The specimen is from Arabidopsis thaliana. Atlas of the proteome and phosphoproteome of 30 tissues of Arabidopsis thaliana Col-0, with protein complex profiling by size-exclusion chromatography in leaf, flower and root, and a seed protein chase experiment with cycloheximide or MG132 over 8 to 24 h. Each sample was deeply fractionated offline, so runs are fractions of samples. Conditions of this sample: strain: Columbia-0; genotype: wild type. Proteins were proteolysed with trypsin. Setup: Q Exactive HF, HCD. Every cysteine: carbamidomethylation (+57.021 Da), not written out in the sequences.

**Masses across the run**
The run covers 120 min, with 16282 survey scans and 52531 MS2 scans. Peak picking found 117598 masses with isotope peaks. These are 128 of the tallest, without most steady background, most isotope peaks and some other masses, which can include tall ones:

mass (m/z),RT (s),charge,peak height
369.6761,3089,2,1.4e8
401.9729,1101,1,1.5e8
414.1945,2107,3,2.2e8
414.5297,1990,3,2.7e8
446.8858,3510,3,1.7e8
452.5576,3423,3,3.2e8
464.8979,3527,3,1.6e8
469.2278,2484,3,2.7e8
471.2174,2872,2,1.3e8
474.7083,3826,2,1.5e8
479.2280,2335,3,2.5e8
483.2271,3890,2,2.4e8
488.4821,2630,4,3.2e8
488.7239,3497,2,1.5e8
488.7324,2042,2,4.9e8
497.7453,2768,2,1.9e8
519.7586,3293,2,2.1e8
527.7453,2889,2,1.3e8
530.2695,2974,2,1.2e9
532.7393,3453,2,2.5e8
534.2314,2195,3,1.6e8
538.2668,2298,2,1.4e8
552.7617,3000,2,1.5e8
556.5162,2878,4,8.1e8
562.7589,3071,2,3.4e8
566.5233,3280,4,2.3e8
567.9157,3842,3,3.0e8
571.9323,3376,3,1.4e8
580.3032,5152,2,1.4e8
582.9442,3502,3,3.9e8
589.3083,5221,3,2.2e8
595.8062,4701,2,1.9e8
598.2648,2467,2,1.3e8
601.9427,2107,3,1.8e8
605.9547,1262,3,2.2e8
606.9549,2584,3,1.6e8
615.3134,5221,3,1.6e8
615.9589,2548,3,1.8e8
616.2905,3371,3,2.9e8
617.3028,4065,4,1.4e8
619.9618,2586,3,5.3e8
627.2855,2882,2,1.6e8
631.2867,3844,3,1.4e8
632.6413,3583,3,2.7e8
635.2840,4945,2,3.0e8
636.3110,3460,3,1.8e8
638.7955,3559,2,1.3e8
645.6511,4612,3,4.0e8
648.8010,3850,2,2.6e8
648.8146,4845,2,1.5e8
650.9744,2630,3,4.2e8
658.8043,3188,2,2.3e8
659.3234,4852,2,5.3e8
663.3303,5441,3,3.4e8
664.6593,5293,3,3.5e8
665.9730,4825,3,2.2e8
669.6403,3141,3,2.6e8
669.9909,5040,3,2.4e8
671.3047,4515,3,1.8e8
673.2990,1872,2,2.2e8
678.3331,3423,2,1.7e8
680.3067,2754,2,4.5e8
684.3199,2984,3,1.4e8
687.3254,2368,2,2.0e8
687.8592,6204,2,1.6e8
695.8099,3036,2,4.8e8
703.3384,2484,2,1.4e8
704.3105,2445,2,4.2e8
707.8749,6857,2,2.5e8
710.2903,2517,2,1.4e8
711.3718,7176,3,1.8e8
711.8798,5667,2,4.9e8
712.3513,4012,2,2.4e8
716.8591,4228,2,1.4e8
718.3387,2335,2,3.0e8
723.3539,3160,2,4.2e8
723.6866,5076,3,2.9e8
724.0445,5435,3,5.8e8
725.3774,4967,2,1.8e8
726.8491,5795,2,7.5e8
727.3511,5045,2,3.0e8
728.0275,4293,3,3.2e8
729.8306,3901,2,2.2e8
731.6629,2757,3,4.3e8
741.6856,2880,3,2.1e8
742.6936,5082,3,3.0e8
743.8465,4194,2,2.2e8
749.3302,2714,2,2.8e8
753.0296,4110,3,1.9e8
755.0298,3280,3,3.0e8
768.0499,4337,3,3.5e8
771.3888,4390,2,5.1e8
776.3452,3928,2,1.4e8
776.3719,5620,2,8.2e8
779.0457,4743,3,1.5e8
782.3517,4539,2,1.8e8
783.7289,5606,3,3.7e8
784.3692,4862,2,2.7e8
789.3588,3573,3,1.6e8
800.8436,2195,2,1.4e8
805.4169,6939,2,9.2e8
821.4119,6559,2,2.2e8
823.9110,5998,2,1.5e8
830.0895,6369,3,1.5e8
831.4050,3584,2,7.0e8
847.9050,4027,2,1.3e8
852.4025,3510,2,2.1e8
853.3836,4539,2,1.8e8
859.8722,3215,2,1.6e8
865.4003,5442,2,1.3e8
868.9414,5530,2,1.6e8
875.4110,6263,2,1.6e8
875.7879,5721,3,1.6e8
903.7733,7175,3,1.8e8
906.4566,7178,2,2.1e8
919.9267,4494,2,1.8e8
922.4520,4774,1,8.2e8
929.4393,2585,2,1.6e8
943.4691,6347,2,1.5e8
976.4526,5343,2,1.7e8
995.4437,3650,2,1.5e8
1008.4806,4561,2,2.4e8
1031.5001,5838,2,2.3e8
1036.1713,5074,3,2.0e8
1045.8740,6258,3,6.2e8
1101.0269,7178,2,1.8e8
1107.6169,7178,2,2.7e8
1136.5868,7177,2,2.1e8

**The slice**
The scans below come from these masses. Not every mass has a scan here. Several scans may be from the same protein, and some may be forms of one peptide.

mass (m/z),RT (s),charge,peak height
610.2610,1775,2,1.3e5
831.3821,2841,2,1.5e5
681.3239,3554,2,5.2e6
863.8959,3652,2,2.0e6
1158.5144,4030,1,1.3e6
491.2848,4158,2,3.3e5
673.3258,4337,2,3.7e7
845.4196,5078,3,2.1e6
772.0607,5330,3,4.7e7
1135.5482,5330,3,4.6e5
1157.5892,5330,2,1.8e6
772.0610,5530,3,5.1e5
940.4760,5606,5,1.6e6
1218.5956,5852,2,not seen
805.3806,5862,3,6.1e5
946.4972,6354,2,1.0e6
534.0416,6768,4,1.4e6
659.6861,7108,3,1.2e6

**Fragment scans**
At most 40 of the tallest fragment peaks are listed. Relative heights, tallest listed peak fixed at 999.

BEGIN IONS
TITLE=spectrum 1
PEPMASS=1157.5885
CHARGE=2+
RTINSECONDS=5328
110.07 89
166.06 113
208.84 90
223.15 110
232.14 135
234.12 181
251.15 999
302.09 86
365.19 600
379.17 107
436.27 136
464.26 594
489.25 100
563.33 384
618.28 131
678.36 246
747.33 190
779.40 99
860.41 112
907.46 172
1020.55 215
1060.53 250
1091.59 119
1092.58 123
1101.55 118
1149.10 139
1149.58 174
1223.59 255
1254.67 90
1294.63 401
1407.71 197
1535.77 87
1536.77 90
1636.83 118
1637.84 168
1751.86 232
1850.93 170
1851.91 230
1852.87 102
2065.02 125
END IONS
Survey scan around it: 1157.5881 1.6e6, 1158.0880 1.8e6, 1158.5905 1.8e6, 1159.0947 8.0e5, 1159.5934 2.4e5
Assignment: LHNVVDTQIAYSLIEEQEGR
Probability: 0.99
From: 3'-5' exonuclease domain-containing protein / K homology domain-containing protein / KH domain-containing protein (At2g25910, A0A654EXC5)
Matched peaks: 232.14: y(2) | 489.25: y(4) | 618.28: y(5) | 747.33: y(6) | 860.41: y(7) | 1060.53: y(9) | 1223.59: y(10) | 1294.63: y(11) | 1407.71: y(12) | 1535.77: y(13) | 1636.83: y(14) | 1751.86: y(15) | 251.15: b(2) | 365.19: b(3) | 464.26: b(4) | 563.33: b(5) | 678.36: b(6) | 779.40: b(7) | 907.46: b(8) | 1020.55: b(9) | 1091.59: b(10) | 2065.02: b(18)-H2O | 223.15: a(2) | 436.27: a(4) | 110.07: imm. H | 1092.58: b(10) isotope | 1536.77: y(13) isotope | 1637.84: y(14) isotope

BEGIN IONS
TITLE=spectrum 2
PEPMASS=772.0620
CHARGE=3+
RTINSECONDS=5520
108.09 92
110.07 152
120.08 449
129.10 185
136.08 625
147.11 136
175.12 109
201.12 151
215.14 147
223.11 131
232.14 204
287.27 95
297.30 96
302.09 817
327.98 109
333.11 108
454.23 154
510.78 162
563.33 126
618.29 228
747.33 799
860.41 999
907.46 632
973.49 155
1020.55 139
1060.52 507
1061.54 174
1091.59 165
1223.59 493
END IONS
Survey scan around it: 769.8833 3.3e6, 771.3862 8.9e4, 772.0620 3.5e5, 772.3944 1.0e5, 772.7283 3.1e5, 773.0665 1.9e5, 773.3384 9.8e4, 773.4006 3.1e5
The same neutral mass as scan 1, at another charge, but 3 min later. The peaks in common include that scan's b(9), b(10), y(2), y(5), y(6), y(7), y(9) and y(10).
Assignment: LHNVVDTQIAYSLIEEQEGR
Probability: 0.99
From: 3'-5' exonuclease domain-containing protein / K homology domain-containing protein / KH domain-containing protein (At2g25910, A0A654EXC5)
Matched peaks: 175.12: y(1) | 232.14: y(2) | 618.29: y(5) | 747.33: y(6) | 860.41: y(7) | 973.49: y(8) | 1060.52: y(9) | 1223.59: y(10) | 563.33: b(5) | 907.46: b(8) | 454.23: b(8)++ | 1020.55: b(9) | 510.78: b(9)++ | 1091.59: b(10) | 1061.54: b(19)-H2O++ | 201.12: internal-SL | 110.07: imm. H | 136.08: imm. Y

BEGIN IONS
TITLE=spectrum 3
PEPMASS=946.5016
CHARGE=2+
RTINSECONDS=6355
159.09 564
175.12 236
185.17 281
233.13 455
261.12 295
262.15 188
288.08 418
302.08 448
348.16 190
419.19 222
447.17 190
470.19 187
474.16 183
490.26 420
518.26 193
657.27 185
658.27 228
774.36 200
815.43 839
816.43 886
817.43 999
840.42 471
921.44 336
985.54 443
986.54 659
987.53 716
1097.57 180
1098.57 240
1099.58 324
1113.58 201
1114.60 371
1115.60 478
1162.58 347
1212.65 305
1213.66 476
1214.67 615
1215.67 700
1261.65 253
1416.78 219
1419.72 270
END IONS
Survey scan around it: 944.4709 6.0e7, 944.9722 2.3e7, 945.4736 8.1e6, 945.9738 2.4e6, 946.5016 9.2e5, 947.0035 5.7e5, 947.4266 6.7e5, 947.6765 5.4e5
Assignment: IVPYSAVQLFAYETYK
Probability: 0.90
From: Thylakoid ADP,ATP carrier protein, chloroplastic (TAAC, Q9M024)
Matched peaks: 774.36: y(6) | 921.44: y(7) | 1162.58: y(9) | 1261.65: y(10) | 1419.72: y(12) | 840.42: y(14)++ | 185.17: a(2)

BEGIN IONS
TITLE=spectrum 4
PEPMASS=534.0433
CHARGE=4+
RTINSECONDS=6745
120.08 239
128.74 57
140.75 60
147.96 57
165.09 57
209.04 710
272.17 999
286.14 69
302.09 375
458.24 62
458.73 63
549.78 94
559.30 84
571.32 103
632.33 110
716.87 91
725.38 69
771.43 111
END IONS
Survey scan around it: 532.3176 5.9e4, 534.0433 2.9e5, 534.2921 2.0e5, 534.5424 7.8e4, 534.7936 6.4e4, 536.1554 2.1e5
Assignment: RRPLDDYISFVSLLADPR
Probability: 0.90
From: 3'-5' exonuclease domain-containing protein / K homology domain-containing protein / KH domain-containing protein (At2g25910, A0A654EXC5)
Matched peaks: 272.17: y(2) | 458.24: y(4) | 571.32: y(5) | 771.43: y(7) | 458.73: b(7)++ | 632.33: b(10)++ | 725.38: b(12)++ | 549.78: b(9)-H2O++ | 716.87: b(12)-NH3++ | 120.08: imm. F

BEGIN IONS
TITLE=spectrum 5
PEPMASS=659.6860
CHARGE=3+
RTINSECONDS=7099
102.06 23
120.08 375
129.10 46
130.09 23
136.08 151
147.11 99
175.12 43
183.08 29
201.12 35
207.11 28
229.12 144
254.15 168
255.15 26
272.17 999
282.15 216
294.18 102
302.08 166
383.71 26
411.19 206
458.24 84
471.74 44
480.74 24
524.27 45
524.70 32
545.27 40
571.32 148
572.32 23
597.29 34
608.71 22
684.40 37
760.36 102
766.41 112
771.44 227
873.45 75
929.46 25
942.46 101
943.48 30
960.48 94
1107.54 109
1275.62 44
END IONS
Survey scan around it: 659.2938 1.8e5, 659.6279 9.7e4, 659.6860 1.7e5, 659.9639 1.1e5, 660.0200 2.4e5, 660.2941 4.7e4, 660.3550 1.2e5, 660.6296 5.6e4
Against scan 4, this peptide measures about 156.11 Da lighter. The peaks in common include scan 4's y(2), y(4), y(5) and y(7).
Assignment: RPLDDYISFVSLLADPR
Probability: 0.99
From: 3'-5' exonuclease domain-containing protein / K homology domain-containing protein / KH domain-containing protein (At2g25910, A0A654EXC5)
Matched peaks: 175.12: y(1) | 272.17: y(2) | 458.24: y(4) | 571.32: y(5) | 684.40: y(6) | 771.44: y(7) | 597.29: b(5) | 760.36: b(6) | 873.45: b(7) | 960.48: b(8) | 480.74: b(8)++ | 1107.54: b(9) | 255.15: y(2)-NH3 | 942.46: b(8)-H2O | 471.74: b(8)-H2O++ | 545.27: b(9)-H2O++ | 1275.62: b(11)-H2O | 201.12: internal-IS | 229.12: internal-LD | 120.08: imm. F | 136.08: imm. Y

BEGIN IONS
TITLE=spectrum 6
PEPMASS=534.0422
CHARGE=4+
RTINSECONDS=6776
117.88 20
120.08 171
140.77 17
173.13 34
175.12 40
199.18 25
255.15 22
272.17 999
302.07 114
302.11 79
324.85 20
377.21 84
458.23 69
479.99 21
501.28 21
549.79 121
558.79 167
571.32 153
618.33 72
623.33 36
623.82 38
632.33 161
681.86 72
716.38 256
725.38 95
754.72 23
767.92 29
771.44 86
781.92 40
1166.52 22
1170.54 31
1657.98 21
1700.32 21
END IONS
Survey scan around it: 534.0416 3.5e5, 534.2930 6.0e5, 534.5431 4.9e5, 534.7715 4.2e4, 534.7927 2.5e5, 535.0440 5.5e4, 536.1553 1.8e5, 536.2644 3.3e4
The same precursor as scan 4. Recurring here: scan 4's b(10)++, b(12)++, y(2), y(4), y(5) and y(7).
Assignment: RRPLDDYISFVSLLADPR
Probability: 0.99
From: 3'-5' exonuclease domain-containing protein / K homology domain-containing protein / KH domain-containing protein (At2g25910, A0A654EXC5)
Matched peaks: 175.12: y(1) | 272.17: y(2) | 458.23: y(4) | 571.32: y(5) | 771.44: y(7) | 377.21: b(6)++ | 558.79: b(9)++ | 632.33: b(10)++ | 681.86: b(11)++ | 725.38: b(12)++ | 781.92: b(13)++ | 255.15: y(2)-NH3 | 549.79: b(9)-H2O++ | 623.33: b(10)-H2O++ | 623.82: b(10)-NH3++ | 716.38: b(12)-H2O++ | 120.08: imm. F

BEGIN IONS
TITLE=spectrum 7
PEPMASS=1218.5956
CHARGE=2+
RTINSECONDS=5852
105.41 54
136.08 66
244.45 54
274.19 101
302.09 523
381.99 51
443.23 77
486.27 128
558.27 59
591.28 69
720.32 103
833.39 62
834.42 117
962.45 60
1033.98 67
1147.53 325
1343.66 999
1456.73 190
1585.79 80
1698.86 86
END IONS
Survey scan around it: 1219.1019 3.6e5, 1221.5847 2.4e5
Assignment: SYATSVEIELPVPTDAYNPDVR
Probability: 0.90
From: AP-1 complex subunit mu-1 (AP1M1, Q9SAC9)
Matched peaks: 274.19: y(2) | 486.27: y(4) | 834.42: y(7) | 1147.53: y(10) | 1343.66: y(12) | 1456.73: y(13) | 1585.79: y(14) | 1698.86: y(15) | 591.28: b(6)-H2O | 720.32: b(7)-H2O | 833.39: b(8)-H2O | 962.45: b(9)-H2O | 136.08: imm. Y

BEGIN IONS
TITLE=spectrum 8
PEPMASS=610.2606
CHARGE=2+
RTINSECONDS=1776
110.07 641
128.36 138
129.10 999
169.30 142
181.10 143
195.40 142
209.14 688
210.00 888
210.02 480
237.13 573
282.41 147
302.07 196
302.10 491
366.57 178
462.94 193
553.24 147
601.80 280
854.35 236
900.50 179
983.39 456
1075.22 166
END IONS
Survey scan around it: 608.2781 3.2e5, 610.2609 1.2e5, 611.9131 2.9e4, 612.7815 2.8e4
Assignment: HVEFENECR
Probability: 0.90
From: hypothetical protein (AT9943_LOCUS7014, A0A7G2EAI0)
Matched peaks: 854.35: y(6) | 983.39: y(7) | 237.13: b(2) | 209.14: a(2) | 110.07: imm. H

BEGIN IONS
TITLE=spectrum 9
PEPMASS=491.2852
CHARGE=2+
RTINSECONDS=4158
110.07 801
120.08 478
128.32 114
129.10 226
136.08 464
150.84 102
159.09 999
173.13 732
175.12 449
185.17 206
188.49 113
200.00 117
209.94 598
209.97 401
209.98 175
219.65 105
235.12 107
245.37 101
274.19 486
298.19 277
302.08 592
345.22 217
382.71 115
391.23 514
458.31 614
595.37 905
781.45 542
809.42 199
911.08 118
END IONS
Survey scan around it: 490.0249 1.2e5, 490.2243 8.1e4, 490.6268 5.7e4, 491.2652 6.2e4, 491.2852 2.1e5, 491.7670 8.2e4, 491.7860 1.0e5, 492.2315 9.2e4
Assignment: SLWHLAVR
Probability: 0.99
From: 3'-5' exonuclease domain-containing protein / K homology domain-containing protein / KH domain-containing protein (At2g25910, A0A654EXC5)
Matched peaks: 175.12: y(1) | 274.19: y(2) | 345.22: y(3) | 458.31: y(4) | 595.37: y(5) | 298.19: y(5)++ | 781.45: y(6) | 391.23: y(6)++ | 382.71: y(6)-NH3++ | 173.13: a(2) | 110.07: imm. H | 159.09: imm. W

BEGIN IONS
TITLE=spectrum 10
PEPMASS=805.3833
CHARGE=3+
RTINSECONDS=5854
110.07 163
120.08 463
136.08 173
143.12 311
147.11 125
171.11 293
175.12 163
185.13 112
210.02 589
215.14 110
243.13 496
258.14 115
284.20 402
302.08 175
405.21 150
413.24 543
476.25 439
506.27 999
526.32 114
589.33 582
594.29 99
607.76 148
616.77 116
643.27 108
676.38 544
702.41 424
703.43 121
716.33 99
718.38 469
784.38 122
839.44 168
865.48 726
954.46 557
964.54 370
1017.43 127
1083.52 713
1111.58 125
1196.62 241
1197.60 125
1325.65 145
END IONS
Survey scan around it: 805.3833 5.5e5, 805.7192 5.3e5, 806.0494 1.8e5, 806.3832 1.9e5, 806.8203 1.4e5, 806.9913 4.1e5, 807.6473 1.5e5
Assignment: DRPAFEADDQSAM(ox)VYLLATER
Probability: 0.99
From: Xyloglucan 6-xylosyltransferase 1 (XXT1, Q9LZJ3)
Matched peaks: 175.12: y(1) | 405.21: y(3) | 476.25: y(4) | 589.33: y(5) | 702.41: y(6) | 865.48: y(7) | 964.54: y(8) | 1111.58: y(9) | 716.33: b(6) | 1017.43: b(9) | 616.77: b(11)++ | 607.76: b(11)-H2O++ | 643.27: b(12)-H2O++ | 120.08: imm. F | 136.08: imm. Y

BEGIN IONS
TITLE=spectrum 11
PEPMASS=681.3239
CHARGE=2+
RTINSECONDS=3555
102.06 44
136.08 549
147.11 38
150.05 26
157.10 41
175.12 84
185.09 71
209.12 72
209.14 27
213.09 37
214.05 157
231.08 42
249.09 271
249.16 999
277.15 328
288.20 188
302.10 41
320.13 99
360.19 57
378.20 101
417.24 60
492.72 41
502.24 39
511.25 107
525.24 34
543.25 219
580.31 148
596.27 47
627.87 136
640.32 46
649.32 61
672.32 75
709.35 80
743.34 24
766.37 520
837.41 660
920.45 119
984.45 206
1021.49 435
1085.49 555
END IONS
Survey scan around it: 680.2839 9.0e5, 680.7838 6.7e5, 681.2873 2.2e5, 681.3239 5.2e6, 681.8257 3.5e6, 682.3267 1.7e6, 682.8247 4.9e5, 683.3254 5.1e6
Assignment: YITM(ox)AGEYELR
Probability: 0.99
From: AP-1 complex subunit mu-1 (AP1M1, Q9SAC9) (or a close relative)
Matched peaks: 175.12: y(1) | 288.20: y(2) | 417.24: y(3) | 580.31: y(4) | 709.35: y(5) | 766.37: y(6) | 837.41: y(7) | 984.45: y(8) | 492.72: y(8)++ | 1085.49: y(9) | 543.25: y(9)++ | 277.15: b(2) | 378.20: b(3) | 525.24: b(4) | 920.45: y(8)-CH4SO | 1021.49: y(9)-CH4SO | 511.25: y(9)-CH4SO++ | 360.19: b(3)-H2O | 249.16: a(2) | 649.32: prec-CH4SO++ | 672.32: prec-H2O++ | 231.08: internal-TM(ox)-H2O | 249.09: internal-TM(ox) | 320.13: internal-TM(ox)A | 102.06: imm. E | 136.08: imm. Y

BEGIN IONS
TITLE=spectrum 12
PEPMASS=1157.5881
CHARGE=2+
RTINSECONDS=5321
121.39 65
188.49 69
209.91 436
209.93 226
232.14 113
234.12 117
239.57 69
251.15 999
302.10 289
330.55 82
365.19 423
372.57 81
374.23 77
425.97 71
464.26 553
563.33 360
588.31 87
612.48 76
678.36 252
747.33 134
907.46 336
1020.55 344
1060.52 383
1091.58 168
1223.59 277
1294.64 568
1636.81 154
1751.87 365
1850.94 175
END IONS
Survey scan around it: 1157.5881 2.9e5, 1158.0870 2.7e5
The same precursor as scan 1 and at about the same time. Recurring here: that scan's b(8), b(9), b(10), y(2), y(6), y(9), y(10) and y(14).
Assignment: LHNVVDTQIAYSLIEEQEGR
Probability: 0.99
From: 3'-5' exonuclease domain-containing protein / K homology domain-containing protein / KH domain-containing protein (At2g25910, A0A654EXC5)
Matched peaks: 232.14: y(2) | 747.33: y(6) | 1060.52: y(9) | 1223.59: y(10) | 1636.81: y(14) | 251.15: b(2) | 365.19: b(3) | 464.26: b(4) | 563.33: b(5) | 678.36: b(6) | 907.46: b(8) | 1020.55: b(9) | 1091.58: b(10)

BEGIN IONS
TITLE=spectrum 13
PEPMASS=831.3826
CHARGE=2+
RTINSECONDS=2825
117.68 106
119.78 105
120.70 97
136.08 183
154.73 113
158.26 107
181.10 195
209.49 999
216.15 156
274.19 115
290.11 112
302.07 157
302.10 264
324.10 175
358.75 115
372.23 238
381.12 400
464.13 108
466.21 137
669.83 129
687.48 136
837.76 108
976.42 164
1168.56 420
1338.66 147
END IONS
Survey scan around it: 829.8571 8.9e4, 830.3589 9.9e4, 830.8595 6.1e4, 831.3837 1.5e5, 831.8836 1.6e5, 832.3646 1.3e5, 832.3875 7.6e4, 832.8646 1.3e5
Assignment: YCGISYEEKEEVR
Probability: 0.90
From: 3'-5' exonuclease domain-containing protein / K homology domain-containing protein / KH domain-containing protein (At2g25910, A0A654EXC5)
Matched peaks: 274.19: y(2) | 1168.56: y(9) | 1338.66: y(11) | 669.83: y(11)++ | 324.10: b(2) | 381.12: b(3) | 136.08: imm. Y

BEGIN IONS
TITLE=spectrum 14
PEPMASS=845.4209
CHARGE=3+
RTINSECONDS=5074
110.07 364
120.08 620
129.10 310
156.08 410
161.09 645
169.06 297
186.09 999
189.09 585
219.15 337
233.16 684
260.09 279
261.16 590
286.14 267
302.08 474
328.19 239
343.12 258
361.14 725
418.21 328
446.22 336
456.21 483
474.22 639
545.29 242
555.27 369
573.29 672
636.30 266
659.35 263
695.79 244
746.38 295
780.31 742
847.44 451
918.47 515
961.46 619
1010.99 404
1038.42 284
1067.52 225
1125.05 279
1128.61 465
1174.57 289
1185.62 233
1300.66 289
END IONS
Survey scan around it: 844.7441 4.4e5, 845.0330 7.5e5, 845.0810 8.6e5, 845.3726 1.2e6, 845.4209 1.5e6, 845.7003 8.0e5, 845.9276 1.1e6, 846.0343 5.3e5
Assignment: no reliable match

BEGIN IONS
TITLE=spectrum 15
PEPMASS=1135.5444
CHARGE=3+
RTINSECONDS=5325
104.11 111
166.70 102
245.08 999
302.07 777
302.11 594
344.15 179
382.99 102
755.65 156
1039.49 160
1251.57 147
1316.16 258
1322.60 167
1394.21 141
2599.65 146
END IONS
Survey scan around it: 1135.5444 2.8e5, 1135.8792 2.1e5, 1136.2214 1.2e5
Assignment: DEVEGSGVSSLYQRPYTLVADSENGVSESSLK isolated at M+2
Probability: 0.45
Alternatives: DEVEGSGVSSLYQ(deam)RPYTLVADSENGVSESSLK isolated at M+1 - 0.15
Deamidation and a 13C precursor both add about 1 Da.
From: Uncharacterized protein T1G12.19 (T1G12.19, Q9CA03), if the peptide is right
Matched peaks under the best match: 1251.57: y(12) | 1322.60: y(13) | 245.08: b(2) | 344.15: b(3)

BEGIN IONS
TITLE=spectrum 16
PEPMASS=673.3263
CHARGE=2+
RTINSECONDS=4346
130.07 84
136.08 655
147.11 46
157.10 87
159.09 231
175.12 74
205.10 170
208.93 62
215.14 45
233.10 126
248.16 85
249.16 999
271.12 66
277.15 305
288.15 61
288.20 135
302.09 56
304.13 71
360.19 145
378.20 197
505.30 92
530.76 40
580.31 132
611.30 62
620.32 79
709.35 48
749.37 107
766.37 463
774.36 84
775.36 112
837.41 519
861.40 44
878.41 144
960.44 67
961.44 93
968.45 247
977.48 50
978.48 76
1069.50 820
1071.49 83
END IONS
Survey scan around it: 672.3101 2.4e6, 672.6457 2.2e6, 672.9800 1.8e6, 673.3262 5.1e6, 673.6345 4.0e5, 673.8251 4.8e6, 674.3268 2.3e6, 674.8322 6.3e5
Against scan 11, the neutral mass is about 16.00 Da lighter. Shared peaks include scan 11's b(2), b(3), y(1), y(2), y(4), y(5), y(6) and y(7). Shifted by that mass: scan 11's y(8) to 968.45, y(9) to 1069.50.
Assignment: YITMAGEYELR
Probability: 0.99
From: AP-1 complex subunit mu-1 (AP1M1, Q9SAC9) (or a close relative)
Matched peaks: 175.12: y(1) | 288.20: y(2) | 580.31: y(4) | 709.35: y(5) | 766.37: y(6) | 837.41: y(7) | 968.45: y(8) | 1069.50: y(9) | 277.15: b(2) | 378.20: b(3) | 360.19: b(3)-H2O | 249.16: a(2) | 205.10: internal-TM-CO | 215.14: internal-IT | 233.10: internal-TM | 304.13: internal-TMA | 136.08: imm. Y

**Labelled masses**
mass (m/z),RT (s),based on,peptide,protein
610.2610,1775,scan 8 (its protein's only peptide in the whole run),HVEFENECR,hypothetical protein (A0A7G2EAI0) (rests on one peptide)
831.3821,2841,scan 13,YCGISYEEKEEVR,3'-5' exonuclease domain-containing protein / K homology domain-containing protein / KH domain-containing protein (A0A654EXC5)
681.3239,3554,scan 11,YITM(ox)AGEYELR,AP1M1 (or a close relative)
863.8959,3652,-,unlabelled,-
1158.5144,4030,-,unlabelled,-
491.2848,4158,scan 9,SLWHLAVR,3'-5' exonuclease domain-containing protein / K homology domain-containing protein / KH domain-containing protein (A0A654EXC5)
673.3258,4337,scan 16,YITMAGEYELR,AP1M1 (or a close relative)
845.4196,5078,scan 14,unlabelled,-
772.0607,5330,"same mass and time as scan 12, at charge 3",LHNVVDTQIAYSLIEEQEGR,3'-5' exonuclease domain-containing protein / K homology domain-containing protein / KH domain-containing protein (A0A654EXC5)
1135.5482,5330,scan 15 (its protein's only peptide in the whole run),DEVEGSGVSSLYQRPYTLVADSENGVSESSLK isolated at M+2 (only a guess),"T1G12.19, if the peptide is right (rests on one peptide)"
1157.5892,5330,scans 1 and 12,LHNVVDTQIAYSLIEEQEGR,3'-5' exonuclease domain-containing protein / K homology domain-containing protein / KH domain-containing protein (A0A654EXC5)
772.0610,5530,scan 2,LHNVVDTQIAYSLIEEQEGR,3'-5' exonuclease domain-containing protein / K homology domain-containing protein / KH domain-containing protein (A0A654EXC5)
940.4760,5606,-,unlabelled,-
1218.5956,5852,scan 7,SYATSVEIELPVPTDAYNPDVR,AP1M1
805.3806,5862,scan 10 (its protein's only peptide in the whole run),DRPAFEADDQSAM(ox)VYLLATER,XXT1 (rests on one peptide)
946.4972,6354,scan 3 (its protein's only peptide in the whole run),IVPYSAVQLFAYETYK,TAAC (rests on one peptide)
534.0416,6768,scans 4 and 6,RRPLDDYISFVSLLADPR,3'-5' exonuclease domain-containing protein / K homology domain-containing protein / KH domain-containing protein (A0A654EXC5)
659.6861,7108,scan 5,RPLDDYISFVSLLADPR,3'-5' exonuclease domain-containing protein / K homology domain-containing protein / KH domain-containing protein (A0A654EXC5)

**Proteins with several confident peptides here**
- Scans 1, 2, 4, 5, 6, 9, 12 and 13: 5 peptides of 3'-5' exonuclease domain-containing protein / K homology domain-containing protein / KH domain-containing protein (At2g25910, A0A654EXC5). These scans cover residues 131-181 and 226-233 of its 342 residues.
- Scans 7, 11 and 16: 2 peptides of AP-1 complex subunit mu-1 (AP1M1, Q9SAC9). These scans cover residues 308-329 and 416-426 of its 428 residues. 1 of the peptides could also come from a close relative.